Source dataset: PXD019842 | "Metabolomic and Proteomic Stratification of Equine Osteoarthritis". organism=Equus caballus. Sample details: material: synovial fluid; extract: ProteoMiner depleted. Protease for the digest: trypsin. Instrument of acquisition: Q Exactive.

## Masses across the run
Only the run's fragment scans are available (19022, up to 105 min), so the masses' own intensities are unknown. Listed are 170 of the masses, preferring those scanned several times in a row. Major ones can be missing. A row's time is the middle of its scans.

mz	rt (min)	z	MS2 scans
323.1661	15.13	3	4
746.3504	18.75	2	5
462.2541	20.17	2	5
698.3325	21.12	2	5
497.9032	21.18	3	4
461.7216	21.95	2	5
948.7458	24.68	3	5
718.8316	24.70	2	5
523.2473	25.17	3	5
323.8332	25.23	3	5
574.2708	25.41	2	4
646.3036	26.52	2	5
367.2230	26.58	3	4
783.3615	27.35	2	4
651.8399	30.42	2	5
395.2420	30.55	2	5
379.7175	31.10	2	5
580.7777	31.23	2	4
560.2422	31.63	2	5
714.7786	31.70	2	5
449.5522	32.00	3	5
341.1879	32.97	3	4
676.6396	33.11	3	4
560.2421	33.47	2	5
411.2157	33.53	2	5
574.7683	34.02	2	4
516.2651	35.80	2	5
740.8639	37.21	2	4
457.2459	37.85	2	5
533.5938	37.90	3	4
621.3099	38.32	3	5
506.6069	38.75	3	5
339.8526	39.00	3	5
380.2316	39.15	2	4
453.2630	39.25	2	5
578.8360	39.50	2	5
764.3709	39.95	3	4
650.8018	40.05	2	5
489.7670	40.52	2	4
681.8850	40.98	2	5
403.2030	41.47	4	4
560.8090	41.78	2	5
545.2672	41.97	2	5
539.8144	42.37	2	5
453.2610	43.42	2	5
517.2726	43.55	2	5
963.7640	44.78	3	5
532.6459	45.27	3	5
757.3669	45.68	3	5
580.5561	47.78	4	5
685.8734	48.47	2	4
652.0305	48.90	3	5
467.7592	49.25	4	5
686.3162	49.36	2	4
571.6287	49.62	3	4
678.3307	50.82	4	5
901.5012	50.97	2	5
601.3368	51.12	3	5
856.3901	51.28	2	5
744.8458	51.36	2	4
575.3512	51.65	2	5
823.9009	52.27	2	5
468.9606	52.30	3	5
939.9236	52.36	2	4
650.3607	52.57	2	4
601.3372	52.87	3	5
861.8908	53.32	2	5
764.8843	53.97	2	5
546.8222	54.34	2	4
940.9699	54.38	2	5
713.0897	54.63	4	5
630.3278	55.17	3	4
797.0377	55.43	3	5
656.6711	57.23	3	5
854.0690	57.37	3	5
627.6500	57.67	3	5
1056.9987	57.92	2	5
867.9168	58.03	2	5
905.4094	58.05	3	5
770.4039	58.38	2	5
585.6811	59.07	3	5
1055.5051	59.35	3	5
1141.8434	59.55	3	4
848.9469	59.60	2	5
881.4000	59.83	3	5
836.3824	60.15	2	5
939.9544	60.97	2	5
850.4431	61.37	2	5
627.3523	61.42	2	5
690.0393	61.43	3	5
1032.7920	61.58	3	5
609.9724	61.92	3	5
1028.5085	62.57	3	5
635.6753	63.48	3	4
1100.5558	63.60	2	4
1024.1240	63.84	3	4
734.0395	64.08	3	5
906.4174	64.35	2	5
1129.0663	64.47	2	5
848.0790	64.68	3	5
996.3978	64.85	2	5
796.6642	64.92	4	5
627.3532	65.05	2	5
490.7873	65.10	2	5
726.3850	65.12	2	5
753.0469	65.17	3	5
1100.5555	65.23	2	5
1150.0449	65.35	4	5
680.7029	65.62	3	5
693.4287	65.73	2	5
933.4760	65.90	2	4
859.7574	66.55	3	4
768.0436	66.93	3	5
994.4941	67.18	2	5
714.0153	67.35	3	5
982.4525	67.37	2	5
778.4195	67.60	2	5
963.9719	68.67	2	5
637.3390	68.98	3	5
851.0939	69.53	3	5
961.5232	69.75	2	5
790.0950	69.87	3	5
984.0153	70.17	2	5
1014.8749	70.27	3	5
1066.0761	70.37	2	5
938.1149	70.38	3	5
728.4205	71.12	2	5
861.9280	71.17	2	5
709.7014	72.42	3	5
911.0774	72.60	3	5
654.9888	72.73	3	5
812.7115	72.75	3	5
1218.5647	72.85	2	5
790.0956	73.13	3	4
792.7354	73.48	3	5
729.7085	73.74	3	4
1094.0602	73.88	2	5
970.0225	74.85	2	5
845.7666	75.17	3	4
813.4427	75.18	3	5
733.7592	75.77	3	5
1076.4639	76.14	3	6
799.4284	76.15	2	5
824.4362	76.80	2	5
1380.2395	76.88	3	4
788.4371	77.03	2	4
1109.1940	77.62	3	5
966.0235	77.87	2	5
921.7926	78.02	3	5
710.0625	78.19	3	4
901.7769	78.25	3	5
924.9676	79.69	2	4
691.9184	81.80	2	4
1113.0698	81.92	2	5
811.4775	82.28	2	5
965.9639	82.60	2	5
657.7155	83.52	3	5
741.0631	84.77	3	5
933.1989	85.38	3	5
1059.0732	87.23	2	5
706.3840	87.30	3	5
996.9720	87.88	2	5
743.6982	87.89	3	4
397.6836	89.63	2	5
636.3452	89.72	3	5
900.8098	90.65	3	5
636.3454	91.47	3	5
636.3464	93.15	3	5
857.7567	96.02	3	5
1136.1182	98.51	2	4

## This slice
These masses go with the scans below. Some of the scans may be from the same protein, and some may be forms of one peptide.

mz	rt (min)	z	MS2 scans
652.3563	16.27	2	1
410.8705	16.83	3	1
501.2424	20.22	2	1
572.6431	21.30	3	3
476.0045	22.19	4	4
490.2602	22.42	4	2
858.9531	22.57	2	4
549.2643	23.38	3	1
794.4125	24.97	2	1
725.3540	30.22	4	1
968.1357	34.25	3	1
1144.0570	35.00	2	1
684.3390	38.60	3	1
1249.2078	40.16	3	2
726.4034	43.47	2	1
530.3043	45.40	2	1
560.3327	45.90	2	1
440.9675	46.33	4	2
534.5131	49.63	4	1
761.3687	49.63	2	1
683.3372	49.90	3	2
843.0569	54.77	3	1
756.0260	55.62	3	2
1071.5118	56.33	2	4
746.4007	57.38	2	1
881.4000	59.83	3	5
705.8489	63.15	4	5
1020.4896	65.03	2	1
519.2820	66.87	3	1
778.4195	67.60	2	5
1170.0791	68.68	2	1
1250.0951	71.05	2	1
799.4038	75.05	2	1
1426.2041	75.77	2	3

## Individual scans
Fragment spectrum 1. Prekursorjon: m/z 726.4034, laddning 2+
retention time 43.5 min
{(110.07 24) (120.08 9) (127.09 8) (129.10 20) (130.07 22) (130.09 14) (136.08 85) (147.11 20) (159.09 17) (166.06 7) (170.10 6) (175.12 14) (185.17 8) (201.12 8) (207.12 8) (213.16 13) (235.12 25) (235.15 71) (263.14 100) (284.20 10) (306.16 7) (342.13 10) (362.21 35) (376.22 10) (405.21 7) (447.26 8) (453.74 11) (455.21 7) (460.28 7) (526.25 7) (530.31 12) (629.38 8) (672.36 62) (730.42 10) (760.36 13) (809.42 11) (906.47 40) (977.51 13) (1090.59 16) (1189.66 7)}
Peptide call: VYVLAPHPDELAK
Match confidence: confident
Other possibilities: none close
Protein: Immunoglobulin heavy constant mu (IGHM, H9GZQ9)
Interpreted peaks: 147.11 -> y1, 460.28 -> y4, 672.36 -> y6, 809.42 -> y7, 405.21 -> y7^2, 906.47 -> y8, 453.74 -> y8^2, 977.51 -> y9, 1090.59 -> y10, 1189.66 -> y11, 263.14 -> b2, 362.21 -> b3, 129.10 -> y1-H2O, 130.09 -> y1-NH3, 201.12 -> y2-NH3, 235.15 -> a2, 185.17 -> internal VL-CO, 207.12 -> internal PH-CO, 213.16 -> internal VL, 235.12 -> internal PH, 284.20 -> internal VLA, 306.16 -> internal APH, 342.13 -> internal PDE, 376.22 -> internal YVL, 447.26 -> internal YVLA, 455.21 -> internal PDEL, 526.25 -> internal PDELA, 110.07 -> imm H, 136.08 -> imm Y

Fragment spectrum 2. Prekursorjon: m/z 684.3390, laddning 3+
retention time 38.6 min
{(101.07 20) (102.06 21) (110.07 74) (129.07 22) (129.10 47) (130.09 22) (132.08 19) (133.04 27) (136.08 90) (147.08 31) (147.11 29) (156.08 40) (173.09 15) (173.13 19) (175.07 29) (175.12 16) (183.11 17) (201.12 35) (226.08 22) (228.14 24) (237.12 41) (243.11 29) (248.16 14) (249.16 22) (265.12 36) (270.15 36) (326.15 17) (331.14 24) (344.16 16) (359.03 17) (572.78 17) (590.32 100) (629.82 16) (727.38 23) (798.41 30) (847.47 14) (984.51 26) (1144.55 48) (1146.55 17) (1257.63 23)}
Peptide call: SSLNQTYIC[Carbamidomethyl]SVAHPASSTK
Match confidence: confident
Other possibilities: none close
Protein: Immunoglobulin heavy constant mu (IGHM, H9GZQ9)
Interpreted peaks: 147.11 -> y1, 248.16 -> y2, 590.32 -> y6, 727.38 -> y7, 798.41 -> y8, 984.51 -> y10, 1144.55 -> y11, 572.78 -> y11^2, 1257.63 -> y12, 175.07 -> b2, 129.10 -> y1-H2O, 130.09 -> y1-NH3, 270.15 -> b3-H2O, 147.08 -> a2, 173.13 -> internal SL-CO, 183.11 -> internal SL-H2O, 201.12 -> internal SL, 228.14 -> internal LN, 237.12 -> internal TY-CO, 243.11 -> internal NQ, 265.12 -> internal TY, 326.15 -> internal NQT-H2O, 344.16 -> internal NQT, 101.07 -> imm Q, 110.07 -> imm H, 133.04 -> imm C(cam), 136.08 -> imm Y

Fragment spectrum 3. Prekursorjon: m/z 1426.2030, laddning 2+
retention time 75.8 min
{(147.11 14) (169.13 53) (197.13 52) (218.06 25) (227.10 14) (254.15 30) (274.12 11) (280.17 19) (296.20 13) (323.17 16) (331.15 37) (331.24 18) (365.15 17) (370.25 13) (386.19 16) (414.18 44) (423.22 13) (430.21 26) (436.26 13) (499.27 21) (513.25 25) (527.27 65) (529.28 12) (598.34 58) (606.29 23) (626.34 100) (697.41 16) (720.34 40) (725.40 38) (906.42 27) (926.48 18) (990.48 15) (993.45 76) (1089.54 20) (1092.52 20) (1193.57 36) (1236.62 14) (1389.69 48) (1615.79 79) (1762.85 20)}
Peptide call: VPVGC[Carbamidomethyl]LVSNYFPEPVTVSWNC[Carbamidomethyl]DALK
Match confidence: confident
Other possibilities: none close
Protein: Immunoglobulin heavy constant mu (IGHM, H9GZQ9)
Interpreted peaks: 147.11 -> y1, 331.24 -> y3, 606.29 -> y5, 720.34 -> y6, 906.42 -> y7, 993.45 -> y8, 1092.52 -> y9, 1193.57 -> y10, 1389.69 -> y12, 1615.79 -> y14, 1762.85 -> y15, 197.13 -> b2, 296.20 -> b3, 513.25 -> b5, 626.34 -> b6, 725.40 -> b7, 926.48 -> b9, 1089.54 -> b10, 1236.62 -> b11, 169.13 -> a2, 598.34 -> a6, 697.41 -> a7, 218.06 -> internal GC[Carbamidomethyl], 227.10 -> internal PE, 254.15 -> internal PVG, 274.12 -> internal C[Carbamidomethyl]L, 331.15 -> internal GC[Carbamidomethyl]L, 365.15 -> internal SNY, 414.18 -> internal PVGC[Carbamidomethyl], 423.22 -> internal PEPV, 430.21 -> internal VGC[Carbamidomethyl]L, 527.27 -> internal PVGC[Carbamidomethyl]L

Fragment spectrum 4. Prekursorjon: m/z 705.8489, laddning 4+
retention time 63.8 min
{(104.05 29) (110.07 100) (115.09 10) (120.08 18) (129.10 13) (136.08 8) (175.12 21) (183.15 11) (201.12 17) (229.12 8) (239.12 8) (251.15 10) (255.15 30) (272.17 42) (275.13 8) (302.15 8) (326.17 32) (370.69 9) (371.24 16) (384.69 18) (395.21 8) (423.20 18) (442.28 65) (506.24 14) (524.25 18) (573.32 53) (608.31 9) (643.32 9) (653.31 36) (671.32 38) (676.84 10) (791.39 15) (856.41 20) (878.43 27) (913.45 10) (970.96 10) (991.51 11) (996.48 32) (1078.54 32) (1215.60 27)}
Peptide call: GDIHTFPLDLSNSAHHSLSSMMAVPR
Match confidence: confident
Other possibilities: none close
Protein: Immunoglobulin heavy constant mu (IGHM, H9GZQ9)
Interpreted peaks: 175.12 -> y1, 272.17 -> y2, 371.24 -> y3, 442.28 -> y4, 573.32 -> y5, 791.39 -> y7, 878.43 -> y8, 991.51 -> y9, 1078.54 -> y10, 1215.60 -> y11, 608.31 -> y11^2, 676.84 -> y12^2, 856.41 -> y16^2, 423.20 -> b4, 524.25 -> b5, 671.32 -> b6, 384.69 -> b7^2, 996.48 -> b9, 255.15 -> y2-NH3, 506.24 -> b5-H2O, 653.31 -> b6-H2O, 395.21 -> a4, 643.32 -> a6, 201.12 -> internal LS, 229.12 -> internal DI, 239.12 -> internal HT, 251.15 -> internal IH, 275.13 -> internal HH, 326.17 -> internal PLD, 104.05 -> imm M, 110.07 -> imm H, 120.08 -> imm F

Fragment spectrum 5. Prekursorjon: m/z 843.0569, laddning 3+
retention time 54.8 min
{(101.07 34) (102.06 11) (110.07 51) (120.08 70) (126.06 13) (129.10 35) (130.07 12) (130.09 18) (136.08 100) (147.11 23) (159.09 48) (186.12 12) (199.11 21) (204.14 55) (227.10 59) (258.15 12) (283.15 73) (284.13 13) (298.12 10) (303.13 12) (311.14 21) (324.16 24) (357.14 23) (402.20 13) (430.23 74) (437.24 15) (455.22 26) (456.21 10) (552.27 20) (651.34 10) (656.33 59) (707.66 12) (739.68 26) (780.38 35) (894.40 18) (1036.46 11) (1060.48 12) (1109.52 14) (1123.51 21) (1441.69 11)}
Peptide call: FYPPEIDVEWQSNEHPEPEGK
Match confidence: fairly confident
Other possibilities: none close
Protein: Immunoglobulin heavy constant mu (IGHM, H9GZQ9)
Interpreted peaks: 147.11 -> y1, 204.14 -> y2, 430.23 -> y4, 656.33 -> y6, 1123.51 -> y10, 1060.48 -> y18^2, 739.68 -> y19^3, 311.14 -> b2, 129.10 -> y1-H2O, 130.09 -> y1-NH3, 186.12 -> y2-H2O, 283.15 -> a2, 199.11 -> internal PE-CO, 227.10 -> internal PE, 284.13 -> internal PEG, 324.16 -> internal PPE, 437.24 -> internal PPEI, 455.22 -> internal PEID, 552.27 -> internal PPEID, 651.34 -> internal PPEIDV, 101.07 -> imm Q, 102.06 -> imm E, 110.07 -> imm H, 120.08 -> imm F, 136.08 -> imm Y, 159.09 -> imm W

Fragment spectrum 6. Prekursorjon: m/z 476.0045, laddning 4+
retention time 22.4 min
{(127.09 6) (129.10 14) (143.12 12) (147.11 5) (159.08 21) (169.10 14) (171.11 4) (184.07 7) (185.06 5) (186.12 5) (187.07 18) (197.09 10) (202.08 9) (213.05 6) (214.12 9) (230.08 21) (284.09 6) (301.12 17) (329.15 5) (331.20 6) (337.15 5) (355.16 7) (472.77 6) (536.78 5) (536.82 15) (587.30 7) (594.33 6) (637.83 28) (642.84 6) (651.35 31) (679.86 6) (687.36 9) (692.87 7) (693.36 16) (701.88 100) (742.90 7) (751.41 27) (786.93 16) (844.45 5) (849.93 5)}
Peptide call: VNDAVTNDRVQTTRPSK
Match confidence: confident
Other possibilities: none close
Protein: Immmunoglobulin lambda light chain variable region (IGL, A0A0A1E4B1)
Interpreted peaks: 147.11 -> y1, 331.20 -> y3, 536.82 -> y9^2, 594.33 -> y10^2, 651.35 -> y11^2, 701.88 -> y12^2, 751.41 -> y13^2, 786.93 -> y14^2, 844.45 -> y15^2, 214.12 -> b2, 329.15 -> b3, 129.10 -> y1-H2O, 642.84 -> y11-NH3^2, 692.87 -> y12-H2O^2, 693.36 -> y12-NH3^2, 742.90 -> y13-NH3^2, 197.09 -> b2-NH3, 186.12 -> a2, 143.12 -> internal AV-CO, 159.08 -> internal DA-CO, 171.11 -> internal AV, 187.07 -> internal DA, 202.08 -> internal ND-CO, 230.08 -> internal ND, 301.12 -> internal NDA

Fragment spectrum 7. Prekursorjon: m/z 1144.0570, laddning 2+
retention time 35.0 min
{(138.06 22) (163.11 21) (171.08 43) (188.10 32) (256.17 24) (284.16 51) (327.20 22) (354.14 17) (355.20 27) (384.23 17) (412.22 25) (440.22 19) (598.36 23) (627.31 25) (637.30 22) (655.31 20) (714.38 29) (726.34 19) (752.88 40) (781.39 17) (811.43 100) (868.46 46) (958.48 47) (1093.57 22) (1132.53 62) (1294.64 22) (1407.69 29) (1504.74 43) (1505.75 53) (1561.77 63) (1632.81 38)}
Peptide call: GEGGAP[Oxidation]GIAGPP[Oxidation]GGSGPAGPP[Oxidation]GP[Oxidation]QGVK
Match confidence: doubtful
Other possibilities: none close
Protein: Collagen type III alpha 1 chain (COL3A1, A0A9L0T3T3), if the peptide is right
Interpreted peaks: 714.38 -> y7, 811.43 -> y8, 868.46 -> y9, 1093.57 -> y12, 1294.64 -> y15, 1407.69 -> y16, 1504.74 -> y17, 752.88 -> y17^2, 1561.77 -> y18, 781.39 -> y18^2, 1632.81 -> y19, 958.48 -> y22^2, 655.31 -> b8, 726.34 -> b9, 354.14 -> b5-H2O, 637.30 -> b8-H2O, 627.31 -> a8, 171.08 -> internal P[Oxidation]G, 284.16 -> internal P[Oxidation]GI, 355.20 -> internal AP[Oxidation]GI, 412.22 -> internal P[Oxidation]GIAG, 1505.75 -> y17 isotope

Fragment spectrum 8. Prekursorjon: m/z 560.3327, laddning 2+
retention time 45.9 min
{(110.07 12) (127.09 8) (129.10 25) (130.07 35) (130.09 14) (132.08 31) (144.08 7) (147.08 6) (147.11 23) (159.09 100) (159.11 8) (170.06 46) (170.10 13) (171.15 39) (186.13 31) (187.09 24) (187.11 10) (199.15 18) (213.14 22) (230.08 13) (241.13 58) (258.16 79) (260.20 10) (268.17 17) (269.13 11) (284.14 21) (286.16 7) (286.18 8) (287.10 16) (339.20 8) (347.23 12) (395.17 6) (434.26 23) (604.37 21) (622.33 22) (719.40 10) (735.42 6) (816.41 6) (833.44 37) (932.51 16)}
Peptide call: VVSVLPIQHQ
Match confidence: fairly confident
Other possibilities: none close
Protein: Immunoglobulin heavy constant mu (IGHM, H9GZQ9)
Interpreted peaks: 147.08 -> y1, 284.14 -> y2, 622.33 -> y5, 735.42 -> y6, 199.15 -> b2, 286.18 -> b3, 395.17 -> y3-NH3, 268.17 -> b3-H2O, 171.15 -> a2, 110.07 -> imm H

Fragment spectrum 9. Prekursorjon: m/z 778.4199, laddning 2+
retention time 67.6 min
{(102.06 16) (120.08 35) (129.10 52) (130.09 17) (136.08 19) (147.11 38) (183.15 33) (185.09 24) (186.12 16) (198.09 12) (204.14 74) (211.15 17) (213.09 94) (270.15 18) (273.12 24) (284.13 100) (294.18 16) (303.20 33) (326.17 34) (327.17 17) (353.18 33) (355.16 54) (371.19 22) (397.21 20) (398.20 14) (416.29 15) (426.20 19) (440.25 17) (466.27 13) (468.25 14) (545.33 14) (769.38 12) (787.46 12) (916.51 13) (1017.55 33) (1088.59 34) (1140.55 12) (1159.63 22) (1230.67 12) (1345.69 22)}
Peptide call: LPDAAATELEELVGK
Match confidence: confident
Other possibilities: none close
Protein: Vitamin D-binding protein (GC, F6T0P6)
Interpreted peaks: 147.11 -> y1, 204.14 -> y2, 303.20 -> y3, 416.29 -> y4, 545.33 -> y5, 787.46 -> y7, 916.51 -> y8, 1017.55 -> y9, 1088.59 -> y10, 1159.63 -> y11, 1230.67 -> y12, 1345.69 -> y13, 211.15 -> b2, 326.17 -> b3, 397.21 -> b4, 468.25 -> b5, 769.38 -> b8, 1140.55 -> b11, 129.10 -> y1-H2O, 130.09 -> y1-NH3, 186.12 -> y2-H2O, 183.15 -> a2, 440.25 -> a5, 185.09 -> internal PD-CO, 213.09 -> internal PD, 284.13 -> internal PDA, 355.16 -> internal PDAA, 426.20 -> internal PDAAA, 102.06 -> imm E

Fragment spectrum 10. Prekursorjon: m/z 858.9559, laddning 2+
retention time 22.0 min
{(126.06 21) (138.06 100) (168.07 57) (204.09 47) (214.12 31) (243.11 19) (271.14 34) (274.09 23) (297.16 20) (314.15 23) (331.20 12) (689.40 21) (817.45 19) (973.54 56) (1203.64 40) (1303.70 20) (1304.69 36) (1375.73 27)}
Peptide call: VNGAATTQ[Deamidated]GVQTTRPSK
Match confidence: confident
Other possibilities: none close
Protein: Immmunoglobulin lambda light chain variable region (IGL, A0A0A1E6A2)
Interpreted peaks: 331.20 -> y3, 689.40 -> y6, 817.45 -> y7, 973.54 -> y9, 1203.64 -> y11, 1304.69 -> y12, 1375.73 -> y13, 214.12 -> b2, 271.14 -> b3, 243.11 -> internal NGA, 314.15 -> internal NGAA

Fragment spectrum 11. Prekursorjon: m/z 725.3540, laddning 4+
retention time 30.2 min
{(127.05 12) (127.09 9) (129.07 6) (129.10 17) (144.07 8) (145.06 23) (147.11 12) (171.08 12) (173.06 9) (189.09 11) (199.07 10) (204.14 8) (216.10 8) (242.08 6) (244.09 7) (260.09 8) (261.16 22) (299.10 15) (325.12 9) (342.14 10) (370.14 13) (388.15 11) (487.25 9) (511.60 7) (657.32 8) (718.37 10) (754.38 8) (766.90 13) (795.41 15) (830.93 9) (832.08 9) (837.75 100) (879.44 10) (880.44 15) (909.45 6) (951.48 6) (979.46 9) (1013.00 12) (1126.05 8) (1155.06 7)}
Peptide call: GDSGAP[Oxidation]GERGPP[Oxidation]GAAGPP[Oxidation]GLRGGAGPP[Oxidation]GPEGGK
Match confidence: doubtful
Other possibilities: none close
Protein: Collagen type III alpha 1 chain (COL3A1, A0A9L0T3T3), if the peptide is right
Interpreted peaks: 147.11 -> y1, 204.14 -> y2, 261.16 -> y3, 487.25 -> y5, 657.32 -> y7, 754.38 -> y8, 718.37 -> y16^2, 766.90 -> y17^2, 511.60 -> y17^3, 795.41 -> y18^2, 830.93 -> y19^2, 951.48 -> y22^2, 837.75 -> y28^3, 880.44 -> y30^3, 909.45 -> y31^3, 173.06 -> b2, 260.09 -> b3, 388.15 -> b5, 129.10 -> y1-H2O, 242.08 -> b3-H2O, 299.10 -> b4-H2O, 370.14 -> b5-H2O, 145.06 -> a2, 129.07 -> internal GA, 171.08 -> internal P[Oxidation]G, 216.10 -> internal SGA, 244.09 -> internal EGG

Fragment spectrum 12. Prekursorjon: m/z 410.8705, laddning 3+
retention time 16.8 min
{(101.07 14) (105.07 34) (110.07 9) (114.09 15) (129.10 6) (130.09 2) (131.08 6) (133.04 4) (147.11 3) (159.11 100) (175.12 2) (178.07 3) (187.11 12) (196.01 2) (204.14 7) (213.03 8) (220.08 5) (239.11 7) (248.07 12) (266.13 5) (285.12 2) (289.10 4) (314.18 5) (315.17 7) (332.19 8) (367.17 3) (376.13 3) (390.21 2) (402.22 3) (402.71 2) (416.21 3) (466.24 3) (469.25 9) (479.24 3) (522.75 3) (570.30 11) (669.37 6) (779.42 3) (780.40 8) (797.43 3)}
Peptide call: SVSC[Carbamidomethyl]QVTHQGK
Match confidence: confident
Other possibilities: none close
Protein: Immmunoglobulin lambda light chain variable region (IGL, A0A0A1E6A2)
Interpreted peaks: 147.11 -> y1, 204.14 -> y2, 332.19 -> y3, 469.25 -> y4, 570.30 -> y5, 669.37 -> y6, 797.43 -> y7, 479.24 -> y8^2, 522.75 -> y9^2, 187.11 -> b2, 129.10 -> y1-H2O, 130.09 -> y1-NH3, 314.18 -> y3-H2O, 315.17 -> y3-NH3, 779.42 -> y7-H2O, 780.40 -> y7-NH3, 390.21 -> y7-H2O^2, 159.11 -> a2, 220.08 -> internal SC[Carbamidomethyl]-CO, 239.11 -> internal TH, 248.07 -> internal SC[Carbamidomethyl], 266.13 -> internal HQ, 289.10 -> internal C[Carbamidomethyl]Q, 367.17 -> internal THQ, 376.13 -> internal SC[Carbamidomethyl]Q, 466.24 -> internal QVTH, 101.07 -> imm Q, 110.07 -> imm H, 133.04 -> imm C(cam)

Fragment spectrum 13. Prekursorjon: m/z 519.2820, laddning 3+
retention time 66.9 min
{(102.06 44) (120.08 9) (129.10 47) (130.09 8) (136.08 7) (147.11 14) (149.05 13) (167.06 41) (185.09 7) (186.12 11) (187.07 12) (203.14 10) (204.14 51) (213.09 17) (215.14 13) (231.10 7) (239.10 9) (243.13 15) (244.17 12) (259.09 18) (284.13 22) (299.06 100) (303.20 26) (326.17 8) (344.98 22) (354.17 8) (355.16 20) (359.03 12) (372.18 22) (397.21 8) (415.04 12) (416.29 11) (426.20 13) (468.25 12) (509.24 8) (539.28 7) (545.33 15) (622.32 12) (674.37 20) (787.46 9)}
The same neutral mass as scan 9, at another charge. Recurring here: scan 9's b4, b5, y1, y2, y3, y4, y5 and y7.
Peptide call: LPDAAATELEELVGK
Match confidence: confident
Other possibilities: none close
Protein: Vitamin D-binding protein (GC, F6T0P6)
Interpreted peaks: 147.11 -> y1, 204.14 -> y2, 303.20 -> y3, 416.29 -> y4, 545.33 -> y5, 674.37 -> y6, 787.46 -> y7, 326.17 -> b3, 397.21 -> b4, 468.25 -> b5, 539.28 -> b6, 129.10 -> y1-H2O, 130.09 -> y1-NH3, 186.12 -> y2-H2O, 622.32 -> b7-H2O, 284.13 -> internal PDA, 354.17 -> internal ELE-H2O, 355.16 -> internal PDAA, 372.18 -> internal ELE, 426.20 -> internal PDAAA, 102.06 -> imm E

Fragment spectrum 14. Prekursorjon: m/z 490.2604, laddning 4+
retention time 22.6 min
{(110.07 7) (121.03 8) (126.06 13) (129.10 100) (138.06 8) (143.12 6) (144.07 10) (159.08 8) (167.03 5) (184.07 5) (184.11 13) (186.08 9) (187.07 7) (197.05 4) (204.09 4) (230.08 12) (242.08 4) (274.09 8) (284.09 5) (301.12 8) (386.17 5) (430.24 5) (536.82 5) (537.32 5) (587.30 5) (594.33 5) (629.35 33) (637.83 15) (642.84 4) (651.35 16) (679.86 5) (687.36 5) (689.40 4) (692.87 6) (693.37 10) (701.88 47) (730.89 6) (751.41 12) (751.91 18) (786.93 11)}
Peptide call: [Carbamidomethyl]-VNDAVTNDRVQTTRPSK
Match confidence: doubtful
Other possibilities: none close
Protein: Immmunoglobulin lambda light chain variable region (IGL, A0A0A1E4B1), if the peptide is right
Interpreted peaks: 689.40 -> y6, 536.82 -> y9^2, 594.33 -> y10^2, 651.35 -> y11^2, 701.88 -> y12^2, 751.41 -> y13^2, 786.93 -> y14^2, 386.17 -> b3, 642.84 -> y11-NH3^2, 692.87 -> y12-H2O^2, 693.37 -> y12-NH3^2, 129.10 -> a1, 159.08 -> internal DA-CO, 187.07 -> internal DA, 230.08 -> internal ND, 301.12 -> internal NDA, 537.32 -> y9^2 isotope, 751.91 -> y13^2 isotope

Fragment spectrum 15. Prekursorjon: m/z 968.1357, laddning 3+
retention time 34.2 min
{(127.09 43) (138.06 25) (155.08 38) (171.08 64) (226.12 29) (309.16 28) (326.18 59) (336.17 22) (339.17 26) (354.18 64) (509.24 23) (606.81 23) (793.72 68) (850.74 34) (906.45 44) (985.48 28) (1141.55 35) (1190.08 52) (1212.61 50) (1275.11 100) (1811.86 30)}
Peptide call: GPAGAP[Oxidation]GPP[Oxidation]GAAGTP[Oxidation]GLQGMP[Oxidation]GERGGP[Oxidation]GGP[Oxidation]GVK
Match confidence: doubtful
Other possibilities: none close
Protein: Collagen type III alpha 1 chain (COL3A1, A0A9L0T3T3), if the peptide is right
Interpreted peaks: 1212.61 -> y13, 606.81 -> y13^2, 906.45 -> y19^2, 985.48 -> y21^2, 1141.55 -> y25^2, 1190.08 -> y26^2, 1275.11 -> y28^2, 155.08 -> b2, 226.12 -> b3, 354.18 -> b5, 336.17 -> b5-H2O, 127.09 -> a2, 326.18 -> a5, 171.08 -> internal P[Oxidation]G, 339.17 -> internal AP[Oxidation]GP, 509.24 -> internal P[Oxidation]GPP[Oxidation]GA

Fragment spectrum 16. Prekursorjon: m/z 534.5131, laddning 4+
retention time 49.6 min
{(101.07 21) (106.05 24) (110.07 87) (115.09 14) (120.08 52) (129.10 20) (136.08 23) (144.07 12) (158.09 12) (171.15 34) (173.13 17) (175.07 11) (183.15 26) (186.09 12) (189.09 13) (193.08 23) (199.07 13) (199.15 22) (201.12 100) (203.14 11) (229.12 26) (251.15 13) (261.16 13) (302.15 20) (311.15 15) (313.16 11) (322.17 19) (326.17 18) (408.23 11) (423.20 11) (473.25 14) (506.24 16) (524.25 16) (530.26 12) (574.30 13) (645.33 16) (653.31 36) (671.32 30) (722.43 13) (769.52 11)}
Relative to scan 4, the neutral mass is about 685.34 Da lighter. Recurring here: scan 4's b4, b5 and b6. Moved by the same mass: scan 4's y7 to 106.05 (y1 here), y8 to 193.08 (y2 here), y11 to 530.26 (y5 here).
Peptide call: GDIHTFPLDLSNSAHHSLSS
Match confidence: fairly confident
Other possibilities: none close
Protein: Immunoglobulin heavy constant mu (IGHM, H9GZQ9)
Interpreted peaks: 106.05 -> y1, 193.08 -> y2, 530.26 -> y5, 423.20 -> b4, 524.25 -> b5, 671.32 -> b6, 175.07 -> y2-H2O, 506.24 -> b5-H2O, 653.31 -> b6-H2O, 326.17 -> internal PLD, 110.07 -> imm H, 120.08 -> imm F

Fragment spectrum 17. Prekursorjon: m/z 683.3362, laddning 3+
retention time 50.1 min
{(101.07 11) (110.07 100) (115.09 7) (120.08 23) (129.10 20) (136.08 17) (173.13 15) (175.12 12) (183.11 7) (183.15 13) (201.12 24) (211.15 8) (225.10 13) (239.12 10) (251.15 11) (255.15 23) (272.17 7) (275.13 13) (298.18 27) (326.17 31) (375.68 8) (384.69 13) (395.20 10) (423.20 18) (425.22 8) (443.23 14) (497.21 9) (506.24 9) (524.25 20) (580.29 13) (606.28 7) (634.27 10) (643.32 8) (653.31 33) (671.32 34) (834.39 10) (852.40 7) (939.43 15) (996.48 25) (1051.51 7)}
Against scan 16, the neutral mass is about 87.04 Da lighter. The peaks in common include scan 16's b4, b5 and b6. Moved by the same mass: scan 16's y5 to 443.23 (y4 here).
Peptide call: GDIHTFPLDLSNSAHHSLS
Match confidence: confident
Other possibilities: none close
Protein: Immunoglobulin heavy constant mu (IGHM, H9GZQ9)
Interpreted peaks: 443.23 -> y4, 580.29 -> y5, 852.40 -> y8, 939.43 -> y9, 423.20 -> b4, 524.25 -> b5, 671.32 -> b6, 384.69 -> b7^2, 996.48 -> b9, 201.12 -> y2-H2O, 425.22 -> y4-H2O, 834.39 -> y8-H2O, 506.24 -> b5-H2O, 653.31 -> b6-H2O, 375.68 -> b7-H2O^2, 395.20 -> a4, 643.32 -> a6, 183.15 -> internal PL-CO, 211.15 -> internal PL, 225.10 -> internal HS, 239.12 -> internal HT, 251.15 -> internal IH, 275.13 -> internal HH, 326.17 -> internal PLD, 110.07 -> imm H, 120.08 -> imm F

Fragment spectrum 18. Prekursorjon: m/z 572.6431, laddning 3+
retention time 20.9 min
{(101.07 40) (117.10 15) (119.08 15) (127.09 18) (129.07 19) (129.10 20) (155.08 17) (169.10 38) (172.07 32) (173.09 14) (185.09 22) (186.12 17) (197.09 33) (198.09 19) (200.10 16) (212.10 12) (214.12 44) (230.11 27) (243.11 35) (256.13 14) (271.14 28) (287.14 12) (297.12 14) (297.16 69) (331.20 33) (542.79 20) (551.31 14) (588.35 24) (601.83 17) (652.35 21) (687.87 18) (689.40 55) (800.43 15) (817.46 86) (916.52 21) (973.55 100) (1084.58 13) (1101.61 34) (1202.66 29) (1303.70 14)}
Relative to scan 10, the neutral mass is about 0.99 Da lighter. Recurring here: that scan's b2, b3, y3, y6, y7 and y9. Shifted by that mass: scan 10's y11 to 1202.66, y12 to 1303.70.
Peptide call: VNGAATTQGVQTTRPSK
Match confidence: confident
Other possibilities: none close
Protein: Immmunoglobulin lambda light chain variable region (IGL, A0A0A1E6A2)
Interpreted peaks: 331.20 -> y3, 588.35 -> y5, 689.40 -> y6, 817.46 -> y7, 916.52 -> y8, 973.55 -> y9, 1101.61 -> y10, 551.31 -> y10^2, 1202.66 -> y11, 601.83 -> y11^2, 1303.70 -> y12, 652.35 -> y12^2, 687.87 -> y13^2, 214.12 -> b2, 271.14 -> b3, 129.10 -> y1-H2O, 800.43 -> y7-NH3, 1084.58 -> y10-NH3, 542.79 -> y10-NH3^2, 197.09 -> b2-NH3, 186.12 -> a2, 129.07 -> internal GA, 155.08 -> internal AT-H2O, 172.07 -> internal NG, 173.09 -> internal AT, 185.09 -> internal PS, 200.10 -> internal GAA, 212.10 -> internal TQ-H2O, 230.11 -> internal TQ, 243.11 -> internal NGA, 287.14 -> internal TQG, 101.07 -> imm Q

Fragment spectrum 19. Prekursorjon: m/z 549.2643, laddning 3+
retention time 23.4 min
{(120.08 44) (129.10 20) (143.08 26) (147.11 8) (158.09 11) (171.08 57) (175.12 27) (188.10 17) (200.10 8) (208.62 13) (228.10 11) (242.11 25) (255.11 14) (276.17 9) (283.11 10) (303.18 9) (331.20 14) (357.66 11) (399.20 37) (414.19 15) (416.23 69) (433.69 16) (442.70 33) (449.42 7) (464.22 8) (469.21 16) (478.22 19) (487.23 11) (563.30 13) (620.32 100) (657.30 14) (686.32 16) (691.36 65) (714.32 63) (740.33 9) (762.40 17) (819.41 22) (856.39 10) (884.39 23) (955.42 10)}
Peptide call: GERGSP[Oxidation]GGP[Oxidation]GAAGFP[Oxidation]GAR
Match confidence: leaning
Other possibilities: none close
Protein: Collagen type III alpha 1 chain (COL3A1, A0A9L0T3T3), if the peptide is right
Interpreted peaks: 175.12 -> y1, 303.18 -> y3, 416.23 -> y4, 208.62 -> y4^2, 563.30 -> y5, 620.32 -> y6, 691.36 -> y7, 762.40 -> y8, 819.41 -> y9, 487.23 -> b5, 657.30 -> b7, 714.32 -> b8, 357.66 -> b8^2, 414.19 -> b9^2, 884.39 -> b10, 442.70 -> b10^2, 955.42 -> b11, 478.22 -> b11^2, 158.09 -> y1-NH3, 399.20 -> y4-NH3, 200.10 -> y4-NH3^2, 469.21 -> b5-H2O, 433.69 -> b10-H2O^2, 686.32 -> a8, 856.39 -> a10, 143.08 -> internal AA, 171.08 -> internal P[Oxidation]G, 228.10 -> internal P[Oxidation]GG, 242.11 -> internal P[Oxidation]GA, 120.08 -> imm F

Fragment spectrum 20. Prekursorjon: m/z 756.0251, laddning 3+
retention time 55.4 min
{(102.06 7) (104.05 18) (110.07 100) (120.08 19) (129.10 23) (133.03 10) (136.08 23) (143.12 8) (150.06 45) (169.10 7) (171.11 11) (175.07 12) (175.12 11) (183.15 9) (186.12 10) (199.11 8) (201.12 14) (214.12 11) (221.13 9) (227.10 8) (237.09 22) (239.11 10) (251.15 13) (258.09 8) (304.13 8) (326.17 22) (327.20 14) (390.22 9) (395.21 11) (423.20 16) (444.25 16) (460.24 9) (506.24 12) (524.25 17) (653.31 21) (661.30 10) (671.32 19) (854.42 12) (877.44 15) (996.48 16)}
Compared with scan 16, this peptide measures about 131.03 Da heavier. Shared peaks include that scan's b4, b5 and b6. Moved by the same mass: that scan's y5 to 661.30 (y6 here).
Peptide call: GDIHTFPLDLSNSAHHSLSSM
Match confidence: fairly confident
Other possibilities: none close
Protein: Immunoglobulin heavy constant mu (IGHM, H9GZQ9)
Interpreted peaks: 150.06 -> y1, 237.09 -> y2, 661.30 -> y6, 423.20 -> b4, 524.25 -> b5, 671.32 -> b6, 996.48 -> b9, 506.24 -> b5-H2O, 653.31 -> b6-H2O, 395.21 -> a4, 175.07 -> internal SS, 201.12 -> internal LS, 239.11 -> internal HT, 251.15 -> internal IH, 326.17 -> internal PLD, 104.05 -> imm M, 110.07 -> imm H, 120.08 -> imm F

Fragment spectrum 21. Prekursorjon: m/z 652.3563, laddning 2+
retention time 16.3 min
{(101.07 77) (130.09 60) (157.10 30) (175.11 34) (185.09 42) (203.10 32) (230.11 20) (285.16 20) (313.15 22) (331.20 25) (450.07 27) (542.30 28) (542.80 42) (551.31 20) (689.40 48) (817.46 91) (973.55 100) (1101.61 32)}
Against scan 18, the neutral mass is about 412.21 Da lighter. Recurring here: scan 18's y3, y6, y7, y9, y10 and y10^2.
Peptide call: TTQGVQTTRPSK
Match confidence: fairly confident
Other possibilities: none close
Protein: Immmunoglobulin lambda light chain variable region (IGL, A0A0A1E6A2)
Interpreted peaks: 331.20 -> y3, 689.40 -> y6, 817.46 -> y7, 973.55 -> y9, 1101.61 -> y10, 551.31 -> y10^2, 203.10 -> b2, 130.09 -> y1-NH3, 542.30 -> y10-H2O^2, 542.80 -> y10-NH3^2, 185.09 -> b2-H2O, 313.15 -> b3-H2O, 175.11 -> a2, 157.10 -> internal GV, 230.11 -> internal TQ, 285.16 -> internal QGV, 101.07 -> imm Q

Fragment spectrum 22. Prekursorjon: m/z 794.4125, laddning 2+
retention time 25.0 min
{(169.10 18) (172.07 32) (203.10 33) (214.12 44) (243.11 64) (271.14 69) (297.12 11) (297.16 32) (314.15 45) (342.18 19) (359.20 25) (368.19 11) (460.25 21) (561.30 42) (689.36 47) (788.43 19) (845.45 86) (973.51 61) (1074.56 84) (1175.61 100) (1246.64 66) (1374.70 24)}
Relative to scan 18, the neutral mass is about 128.10 Da lighter. The peaks in common include scan 18's b2 and b3. Shifted by that mass: scan 18's y3 to 203.10 (y2 here), y5 to 460.25 (y4 here), y6 to 561.30 (y5 here), y7 to 689.36 (y6 here), y8 to 788.43 (y7 here).
Peptide call: VNGAATTQGVQTTRPS
Match confidence: confident
Other possibilities: none close
Protein: Immmunoglobulin lambda light chain variable region (IGL, A0A0A1E6A2)
Interpreted peaks: 203.10 -> y2, 359.20 -> y3, 460.25 -> y4, 561.30 -> y5, 689.36 -> y6, 788.43 -> y7, 845.45 -> y8, 973.51 -> y9, 1074.56 -> y10, 1175.61 -> y11, 1246.64 -> y12, 1374.70 -> y14, 214.12 -> b2, 271.14 -> b3, 342.18 -> b4, 172.07 -> internal NG, 243.11 -> internal NGA, 314.15 -> internal NGAA

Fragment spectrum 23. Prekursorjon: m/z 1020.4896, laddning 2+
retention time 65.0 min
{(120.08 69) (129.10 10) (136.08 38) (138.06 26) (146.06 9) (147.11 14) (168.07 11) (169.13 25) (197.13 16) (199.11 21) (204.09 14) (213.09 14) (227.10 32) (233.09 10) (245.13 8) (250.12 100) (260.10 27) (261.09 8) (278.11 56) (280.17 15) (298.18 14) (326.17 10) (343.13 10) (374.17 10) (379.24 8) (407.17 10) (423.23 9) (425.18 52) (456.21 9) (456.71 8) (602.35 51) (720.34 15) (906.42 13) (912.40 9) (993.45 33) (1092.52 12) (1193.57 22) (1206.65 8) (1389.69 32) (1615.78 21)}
Relative to scan 3, the neutral mass is about 811.43 Da lighter. The peaks in common include scan 3's y1, y6, y7, y8, y9, y10, y12 and y14. Shifted by that mass: scan 3's b10 to 278.11 (b2 here), b11 to 425.18 (b3 here).
Peptide call: NYFPEPVTVSWNC[Carbamidomethyl]DALK
Match confidence: confident
Other possibilities: none close
Protein: Immunoglobulin heavy constant mu (IGHM, H9GZQ9)
Interpreted peaks: 147.11 -> y1, 720.34 -> y6, 906.42 -> y7, 993.45 -> y8, 1092.52 -> y9, 1193.57 -> y10, 1389.69 -> y12, 1615.78 -> y14, 278.11 -> b2, 425.18 -> b3, 129.10 -> y1-H2O, 260.10 -> b2-H2O, 261.09 -> b2-NH3, 407.17 -> b3-H2O, 250.12 -> a2, 169.13 -> internal PV-CO, 197.13 -> internal PV, 199.11 -> internal PE-CO, 227.10 -> internal PE, 245.13 -> internal FP, 280.17 -> internal PVT-H2O, 298.18 -> internal PVT, 326.17 -> internal EPV, 374.17 -> internal FPE, 423.23 -> internal PEPV, 120.08 -> imm F, 136.08 -> imm Y

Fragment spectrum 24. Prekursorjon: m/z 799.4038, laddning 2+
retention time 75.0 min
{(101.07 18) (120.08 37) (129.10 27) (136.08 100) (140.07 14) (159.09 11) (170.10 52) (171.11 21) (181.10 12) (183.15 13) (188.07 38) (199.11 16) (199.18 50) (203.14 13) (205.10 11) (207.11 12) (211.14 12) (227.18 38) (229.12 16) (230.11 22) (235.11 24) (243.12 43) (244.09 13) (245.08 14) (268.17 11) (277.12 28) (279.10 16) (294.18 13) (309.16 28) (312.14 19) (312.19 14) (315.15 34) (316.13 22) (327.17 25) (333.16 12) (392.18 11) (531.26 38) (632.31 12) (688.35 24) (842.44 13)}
Peptide call: YAASSYLPLTPTQW
Match confidence: fairly confident
Other possibilities: none close
Protein: Immmunoglobulin lambda light chain variable region (IGL, A0A0A1E6A2)
Interpreted peaks: 205.10 -> y1, 333.16 -> y2, 531.26 -> y4, 632.31 -> y5, 842.44 -> y7, 235.11 -> b2, 315.15 -> y2-H2O, 316.13 -> y2-NH3, 207.11 -> a2, 230.11 -> internal AAS, 294.18 -> internal PLT-H2O, 309.16 -> internal PTQ-H2O, 312.19 -> internal PLT, 327.17 -> internal PTQ, 101.07 -> imm Q, 136.08 -> imm Y, 159.09 -> imm W

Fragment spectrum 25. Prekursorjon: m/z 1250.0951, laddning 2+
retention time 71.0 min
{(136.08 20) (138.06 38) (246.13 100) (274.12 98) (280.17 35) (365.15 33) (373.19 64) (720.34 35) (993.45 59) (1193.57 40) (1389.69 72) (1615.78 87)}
Relative to scan 3, this peptide measures about 352.22 Da lighter. Shared peaks include scan 3's y6, y8, y10, y12 and y14. Moved by the same mass: that scan's b6 to 274.12 (b2 here), b7 to 373.19 (b3 here).
Peptide call: C[Carbamidomethyl]LVSNYFPEPVTVSWNC[Carbamidomethyl]DALK
Match confidence: fairly confident
Other possibilities: none close
Protein: Immunoglobulin heavy constant mu (IGHM, H9GZQ9)
Interpreted peaks: 720.34 -> y6, 993.45 -> y8, 1193.57 -> y10, 1389.69 -> y12, 1615.78 -> y14, 274.12 -> b2, 373.19 -> b3, 246.13 -> a2, 365.15 -> internal SNY, 136.08 -> imm Y

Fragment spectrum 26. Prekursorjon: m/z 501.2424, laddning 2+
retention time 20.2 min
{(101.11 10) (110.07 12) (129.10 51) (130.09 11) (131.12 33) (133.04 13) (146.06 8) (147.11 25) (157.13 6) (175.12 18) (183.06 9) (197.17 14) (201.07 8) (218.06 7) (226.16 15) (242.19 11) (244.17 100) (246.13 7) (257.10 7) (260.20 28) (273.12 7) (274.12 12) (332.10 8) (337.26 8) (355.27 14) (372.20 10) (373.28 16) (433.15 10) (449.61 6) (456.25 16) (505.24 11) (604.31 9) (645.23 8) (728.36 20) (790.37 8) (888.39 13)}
Peptide call: IC[Carbamidomethyl]GNTPDPK
Match confidence: confident
Other possibilities: none close
Protein: Immunoglobulin heavy constant mu (IGHM, H9GZQ9)
Interpreted peaks: 147.11 -> y1, 244.17 -> y2, 456.25 -> y4, 728.36 -> y7, 888.39 -> y8, 274.12 -> b2, 129.10 -> y1-H2O, 130.09 -> y1-NH3, 226.16 -> y2-H2O, 246.13 -> a2, 273.12 -> internal GNT, 332.10 -> internal C[Carbamidomethyl]GN, 433.15 -> internal C[Carbamidomethyl]GNT, 101.11 -> imm K, 133.04 -> imm C(cam)

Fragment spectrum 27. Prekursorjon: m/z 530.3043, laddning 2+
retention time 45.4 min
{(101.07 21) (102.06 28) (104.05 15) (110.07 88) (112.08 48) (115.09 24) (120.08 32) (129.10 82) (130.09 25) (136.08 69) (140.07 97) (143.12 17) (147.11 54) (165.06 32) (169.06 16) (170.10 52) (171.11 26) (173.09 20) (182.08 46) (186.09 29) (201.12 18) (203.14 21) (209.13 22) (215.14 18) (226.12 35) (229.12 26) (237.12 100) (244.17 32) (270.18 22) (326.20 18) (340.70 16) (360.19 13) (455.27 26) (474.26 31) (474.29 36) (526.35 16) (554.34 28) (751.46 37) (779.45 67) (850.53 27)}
Peptide call: GQLRVPQVY
Match confidence: confident
Other possibilities: none close
Protein: Immunoglobulin heavy constant mu (IGHM, H9GZQ9)
Interpreted peaks: 182.08 -> y1, 186.09 -> b2, 455.27 -> b4, 554.34 -> b5, 326.20 -> b6^2, 779.45 -> b7, 169.06 -> b2-NH3, 526.35 -> a5, 751.46 -> a7, 101.07 -> imm Q, 136.08 -> imm Y

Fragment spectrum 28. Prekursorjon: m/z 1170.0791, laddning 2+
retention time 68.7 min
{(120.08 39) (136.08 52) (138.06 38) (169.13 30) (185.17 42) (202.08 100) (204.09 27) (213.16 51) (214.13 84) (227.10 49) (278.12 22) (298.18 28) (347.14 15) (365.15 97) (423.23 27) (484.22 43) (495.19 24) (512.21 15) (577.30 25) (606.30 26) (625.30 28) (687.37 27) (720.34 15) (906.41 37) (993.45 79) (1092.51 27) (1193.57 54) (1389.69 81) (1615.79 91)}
Compared with scan 25, this peptide measures about 160.03 Da lighter. Shared peaks include that scan's y6, y8, y10, y12 and y14. Shifted by that mass: that scan's b3 to 213.16 (b2 here).
Peptide call: LVSNYFPEPVTVSWNC[Carbamidomethyl]DALK
Match confidence: confident
Other possibilities: none close
Protein: Immunoglobulin heavy constant mu (IGHM, H9GZQ9)
Interpreted peaks: 606.30 -> y5, 720.34 -> y6, 906.41 -> y7, 993.45 -> y8, 1092.51 -> y9, 1193.57 -> y10, 1389.69 -> y12, 1615.79 -> y14, 213.16 -> b2, 577.30 -> b5, 185.17 -> a2, 202.08 -> internal SN, 227.10 -> internal PE, 278.12 -> internal NY, 298.18 -> internal PVT, 347.14 -> internal SNY-H2O, 365.15 -> internal SNY, 423.23 -> internal PEPV, 512.21 -> internal SNYF, 120.08 -> imm F, 136.08 -> imm Y

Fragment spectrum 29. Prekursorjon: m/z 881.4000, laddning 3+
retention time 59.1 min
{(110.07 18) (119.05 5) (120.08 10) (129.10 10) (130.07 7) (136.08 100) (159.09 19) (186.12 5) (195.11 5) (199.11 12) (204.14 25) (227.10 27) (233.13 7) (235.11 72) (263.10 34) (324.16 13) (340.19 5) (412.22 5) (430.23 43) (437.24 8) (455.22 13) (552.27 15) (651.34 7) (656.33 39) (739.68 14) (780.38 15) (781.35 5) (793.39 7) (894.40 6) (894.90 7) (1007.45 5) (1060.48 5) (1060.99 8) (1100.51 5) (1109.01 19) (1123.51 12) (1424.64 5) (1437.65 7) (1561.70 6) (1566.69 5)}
Relative to scan 5, the neutral mass is about 115.03 Da heavier. The peaks in common include that scan's y2, y4, y6, y10, y18^2 and y19^3.
Peptide call: DFYPPEIDVEWQSNEHPEPEGK
Match confidence: fairly confident
Other possibilities: none close
Protein: Immunoglobulin heavy constant mu (IGHM, H9GZQ9)
Interpreted peaks: 204.14 -> y2, 430.23 -> y4, 656.33 -> y6, 793.39 -> y7, 1123.51 -> y10, 1437.65 -> y12, 1566.69 -> y13, 1060.48 -> y18^2, 1109.01 -> y19^2, 739.68 -> y19^3, 263.10 -> b2, 129.10 -> y1-H2O, 186.12 -> y2-H2O, 412.22 -> y4-H2O, 1100.51 -> y19-NH3^2, 235.11 -> a2, 195.11 -> internal PP, 199.11 -> internal PE-CO, 227.10 -> internal PE, 324.16 -> internal PPE, 340.19 -> internal PEI, 437.24 -> internal PPEI, 455.22 -> internal PEID, 552.27 -> internal PPEID, 651.34 -> internal PPEIDV, 110.07 -> imm H, 120.08 -> imm F, 136.08 -> imm Y, 159.09 -> imm W, 1060.99 -> y18^2 isotope

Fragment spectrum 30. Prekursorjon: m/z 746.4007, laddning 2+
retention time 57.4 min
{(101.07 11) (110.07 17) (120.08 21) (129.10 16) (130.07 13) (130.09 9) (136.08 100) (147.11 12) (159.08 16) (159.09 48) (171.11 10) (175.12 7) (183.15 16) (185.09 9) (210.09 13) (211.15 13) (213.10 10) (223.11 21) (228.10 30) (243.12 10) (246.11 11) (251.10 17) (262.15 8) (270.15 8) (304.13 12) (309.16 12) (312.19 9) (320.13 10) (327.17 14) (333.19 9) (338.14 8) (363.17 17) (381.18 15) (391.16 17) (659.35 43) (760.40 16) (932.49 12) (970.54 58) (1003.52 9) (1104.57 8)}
Peptide call: ASSYLPLTPTQWK
Match confidence: confident
Other possibilities: none close
Protein: Immmunoglobulin lambda light chain variable region (IGL, A0A0A1E6A2)
Interpreted peaks: 147.11 -> y1, 333.19 -> y2, 659.35 -> y5, 760.40 -> y6, 970.54 -> y8, 159.08 -> b2, 246.11 -> b3, 129.10 -> y1-H2O, 130.09 -> y1-NH3, 228.10 -> b3-H2O, 391.16 -> b4-H2O, 183.15 -> internal LP-CO, 211.15 -> internal LP, 223.11 -> internal SY-CO, 251.10 -> internal SY, 309.16 -> internal PTQ-H2O, 312.19 -> internal PLT, 320.13 -> internal SSY-H2O, 327.17 -> internal PTQ, 338.14 -> internal SSY, 101.07 -> imm Q, 136.08 -> imm Y, 159.09 -> imm W

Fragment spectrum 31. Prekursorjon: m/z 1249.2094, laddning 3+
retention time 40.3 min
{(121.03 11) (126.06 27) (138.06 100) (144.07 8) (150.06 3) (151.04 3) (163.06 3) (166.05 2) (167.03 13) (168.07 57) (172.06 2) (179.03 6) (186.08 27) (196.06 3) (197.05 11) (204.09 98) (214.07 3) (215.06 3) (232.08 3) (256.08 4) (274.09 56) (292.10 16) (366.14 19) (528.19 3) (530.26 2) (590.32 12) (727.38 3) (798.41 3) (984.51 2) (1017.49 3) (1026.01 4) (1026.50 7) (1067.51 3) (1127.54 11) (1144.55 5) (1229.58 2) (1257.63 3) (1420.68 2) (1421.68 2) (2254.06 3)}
Peptide call: SSLNQTYIC[Carbamidomethyl]SVAHPASSTK, glycosylated (about 1695 Da of glycan, composition uncertain)
Match confidence: fairly confident
Other possibilities: none close
Protein: Immunoglobulin heavy constant mu (IGHM, H9GZQ9)
Interpreted peaks: 590.32 -> y6, 727.38 -> y7, 798.41 -> y8, 984.51 -> y10, 1144.55 -> y11, 1257.63 -> y12, 1420.68 -> y13, 530.26 -> b5, 138.06 -> HexNAc fragment, 144.07 -> HexNAc fragment, 168.07 -> HexNAc-2H2O, 186.08 -> HexNAc-H2O, 204.09 -> HexNAc, 274.09 -> NeuAc-H2O, 292.10 -> NeuAc, 366.14 -> HexHexNAc, 528.19 -> Hex2HexNAc, 1026.01 -> Y0^2, 1127.54 -> Y1^2, 2254.06 -> Y1, 1026.50 -> Y0^2 isotope, 1421.68 -> y13 isotope

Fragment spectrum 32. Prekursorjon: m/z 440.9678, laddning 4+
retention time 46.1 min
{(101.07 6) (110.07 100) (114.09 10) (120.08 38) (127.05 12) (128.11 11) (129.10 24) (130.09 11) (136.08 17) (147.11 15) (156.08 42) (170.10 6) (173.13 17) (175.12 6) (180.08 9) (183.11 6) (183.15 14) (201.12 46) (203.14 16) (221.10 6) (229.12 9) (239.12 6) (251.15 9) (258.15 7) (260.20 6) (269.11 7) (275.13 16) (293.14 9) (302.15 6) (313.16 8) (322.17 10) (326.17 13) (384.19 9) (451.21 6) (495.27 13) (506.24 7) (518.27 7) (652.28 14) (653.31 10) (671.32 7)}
Against scan 17, this peptide measures about 287.14 Da lighter. Recurring here: that scan's b6. Shifted by that mass: that scan's y4 to 156.08 (y1 here), y5 to 293.14 (y2 here), y9 to 652.28 (y6 here).
Peptide call: GDIHTFPLDLSNSAHH
Match confidence: fairly confident
Other possibilities: none close
Protein: Immunoglobulin heavy constant mu (IGHM, H9GZQ9)
Interpreted peaks: 156.08 -> y1, 293.14 -> y2, 451.21 -> y4, 652.28 -> y6, 671.32 -> b6, 275.13 -> y2-H2O, 506.24 -> b5-H2O, 653.31 -> b6-H2O, 258.15 -> a3, 173.13 -> internal LS-CO, 183.11 -> internal LS-H2O, 201.12 -> internal LS, 221.10 -> internal HT-H2O, 229.12 -> internal DI, 239.12 -> internal HT, 251.15 -> internal IH, 326.17 -> internal PLD, 110.07 -> imm H, 120.08 -> imm F

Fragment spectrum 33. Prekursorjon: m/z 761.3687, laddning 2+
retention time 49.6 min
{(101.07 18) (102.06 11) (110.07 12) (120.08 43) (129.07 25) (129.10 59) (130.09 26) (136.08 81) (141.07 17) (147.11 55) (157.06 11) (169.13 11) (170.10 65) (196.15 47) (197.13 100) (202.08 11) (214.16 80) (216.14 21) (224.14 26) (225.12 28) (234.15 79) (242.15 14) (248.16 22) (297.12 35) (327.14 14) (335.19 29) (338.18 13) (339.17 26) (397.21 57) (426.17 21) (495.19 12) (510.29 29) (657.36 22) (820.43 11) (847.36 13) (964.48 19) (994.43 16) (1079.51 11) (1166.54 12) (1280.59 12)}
Peptide call: QLNSDGSYFLYSK
Match confidence: confident
Other possibilities: none close
Protein: Immunoglobulin heavy constant mu (IGHM, H9GZQ9)
Interpreted peaks: 147.11 -> y1, 234.15 -> y2, 397.21 -> y3, 510.29 -> y4, 657.36 -> y5, 820.43 -> y6, 964.48 -> y8, 1079.51 -> y9, 1166.54 -> y10, 1280.59 -> y11, 242.15 -> b2, 129.10 -> y1-H2O, 130.09 -> y1-NH3, 216.14 -> y2-H2O, 224.14 -> b2-H2O, 225.12 -> b2-NH3, 338.18 -> b3-H2O, 339.17 -> b3-NH3, 847.36 -> b8-H2O, 994.43 -> b9-H2O, 101.07 -> a1, 214.16 -> a2, 202.08 -> internal NS, 120.08 -> imm F, 136.08 -> imm Y

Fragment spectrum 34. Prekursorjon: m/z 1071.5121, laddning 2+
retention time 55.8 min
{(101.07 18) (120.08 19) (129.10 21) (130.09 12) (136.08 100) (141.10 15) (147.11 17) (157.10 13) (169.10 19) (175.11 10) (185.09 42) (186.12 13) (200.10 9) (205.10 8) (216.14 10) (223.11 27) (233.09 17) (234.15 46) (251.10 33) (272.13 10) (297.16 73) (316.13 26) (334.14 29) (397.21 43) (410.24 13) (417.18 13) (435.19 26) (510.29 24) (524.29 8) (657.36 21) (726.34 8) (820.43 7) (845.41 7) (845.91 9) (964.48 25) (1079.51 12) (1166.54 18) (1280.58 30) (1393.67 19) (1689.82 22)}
Relative to scan 33, this peptide measures about 620.29 Da heavier. The peaks in common include that scan's y3, y4, y5, y6, y8, y9, y10 and y11.
Peptide call: YSTTPAQLNSDGSYFLYSK
Match confidence: confident
Other possibilities: none close
Protein: Immunoglobulin heavy constant mu (IGHM, H9GZQ9)
Interpreted peaks: 147.11 -> y1, 234.15 -> y2, 397.21 -> y3, 510.29 -> y4, 657.36 -> y5, 820.43 -> y6, 964.48 -> y8, 1079.51 -> y9, 1166.54 -> y10, 1280.58 -> y11, 1393.67 -> y12, 1689.82 -> y15, 845.41 -> y15^2, 251.10 -> b2, 129.10 -> y1-H2O, 130.09 -> y1-NH3, 216.14 -> y2-H2O, 233.09 -> b2-H2O, 334.14 -> b3-H2O, 435.19 -> b4-H2O, 223.11 -> a2, 141.10 -> internal PA-CO, 169.10 -> internal PA, 200.10 -> internal AQ, 297.16 -> internal PAQ, 410.24 -> internal PAQL, 524.29 -> internal PAQLN, 101.07 -> imm Q, 120.08 -> imm F, 136.08 -> imm Y, 845.91 -> y15^2 isotope

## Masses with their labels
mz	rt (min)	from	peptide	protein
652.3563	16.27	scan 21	TTQGVQTTRPSK	IGL
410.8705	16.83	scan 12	SVSC[Carbamidomethyl]QVTHQGK	IGL
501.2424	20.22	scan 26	IC[Carbamidomethyl]GNTPDPK	IGHM
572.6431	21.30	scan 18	VNGAATTQGVQTTRPSK	IGL
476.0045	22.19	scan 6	VNDAVTNDRVQTTRPSK	IGL
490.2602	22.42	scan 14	[Carbamidomethyl]-VNDAVTNDRVQTTRPSK (only a guess)	IGL, if the peptide is right
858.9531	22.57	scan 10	VNGAATTQ[Deamidated]GVQTTRPSK	IGL
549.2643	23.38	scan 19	GERGSP[Oxidation]GGP[Oxidation]GAAGFP[Oxidation]GAR (uncertain)	COL3A1, if the peptide is right
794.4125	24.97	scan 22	VNGAATTQGVQTTRPS	IGL
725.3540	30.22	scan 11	GDSGAP[Oxidation]GERGPP[Oxidation]GAAGPP[Oxidation]GLRGGAGPP[Oxidation]GPEGGK (only a guess)	COL3A1, if the peptide is right
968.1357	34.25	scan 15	GPAGAP[Oxidation]GPP[Oxidation]GAAGTP[Oxidation]GLQGMP[Oxidation]GERGGP[Oxidation]GGP[Oxidation]GVK (only a guess)	COL3A1, if the peptide is right
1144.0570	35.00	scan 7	GEGGAP[Oxidation]GIAGPP[Oxidation]GGSGPAGPP[Oxidation]GP[Oxidation]QGVK (only a guess)	COL3A1, if the peptide is right
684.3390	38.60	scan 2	SSLNQTYIC[Carbamidomethyl]SVAHPASSTK	IGHM
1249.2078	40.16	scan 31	SSLNQTYIC[Carbamidomethyl]SVAHPASSTK plus an N-glycan near 1695 Da; its composition is open	IGHM
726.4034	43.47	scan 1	VYVLAPHPDELAK	IGHM
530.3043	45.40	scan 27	GQLRVPQVY	IGHM
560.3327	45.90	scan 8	VVSVLPIQHQ	IGHM
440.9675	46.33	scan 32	GDIHTFPLDLSNSAHH	IGHM
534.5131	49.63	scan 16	GDIHTFPLDLSNSAHHSLSS	IGHM
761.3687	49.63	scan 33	QLNSDGSYFLYSK	IGHM
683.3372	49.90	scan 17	GDIHTFPLDLSNSAHHSLS	IGHM
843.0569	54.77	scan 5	FYPPEIDVEWQSNEHPEPEGK	IGHM
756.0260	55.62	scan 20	GDIHTFPLDLSNSAHHSLSSM	IGHM
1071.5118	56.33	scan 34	YSTTPAQLNSDGSYFLYSK	IGHM
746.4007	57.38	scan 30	ASSYLPLTPTQWK	IGL
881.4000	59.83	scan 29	DFYPPEIDVEWQSNEHPEPEGK	IGHM
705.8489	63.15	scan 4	GDIHTFPLDLSNSAHHSLSSMMAVPR	IGHM
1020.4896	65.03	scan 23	NYFPEPVTVSWNC[Carbamidomethyl]DALK	IGHM
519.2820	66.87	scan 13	LPDAAATELEELVGK	Vitamin D-binding protein (F6T0P6)
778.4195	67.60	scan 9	LPDAAATELEELVGK	Vitamin D-binding protein (F6T0P6)
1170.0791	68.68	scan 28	LVSNYFPEPVTVSWNC[Carbamidomethyl]DALK	IGHM
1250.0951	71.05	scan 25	C[Carbamidomethyl]LVSNYFPEPVTVSWNC[Carbamidomethyl]DALK	IGHM
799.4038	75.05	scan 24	YAASSYLPLTPTQW	IGL
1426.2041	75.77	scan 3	VPVGC[Carbamidomethyl]LVSNYFPEPVTVSWNC[Carbamidomethyl]DALK	IGHM

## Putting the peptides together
- Scans 1, 2, 3, 4, 5, 8, 16, 17, 20, 23, 25, 26, 27, 28, 29, 31, 32, 33 and 34: 18 peptides of Immunoglobulin heavy constant mu (IGHM, H9GZQ9). These scans cover residues 143-221, 309-318, 348-367 and 378-418 of its 525 residues.
- Scans 10, 12, 18, 21, 22, 24 and 30: 6 peptides of Immmunoglobulin lambda light chain variable region (IGL, A0A0A1E6A2). These scans cover residues 173-189, 195-209 and 213-223 of its 224 residues.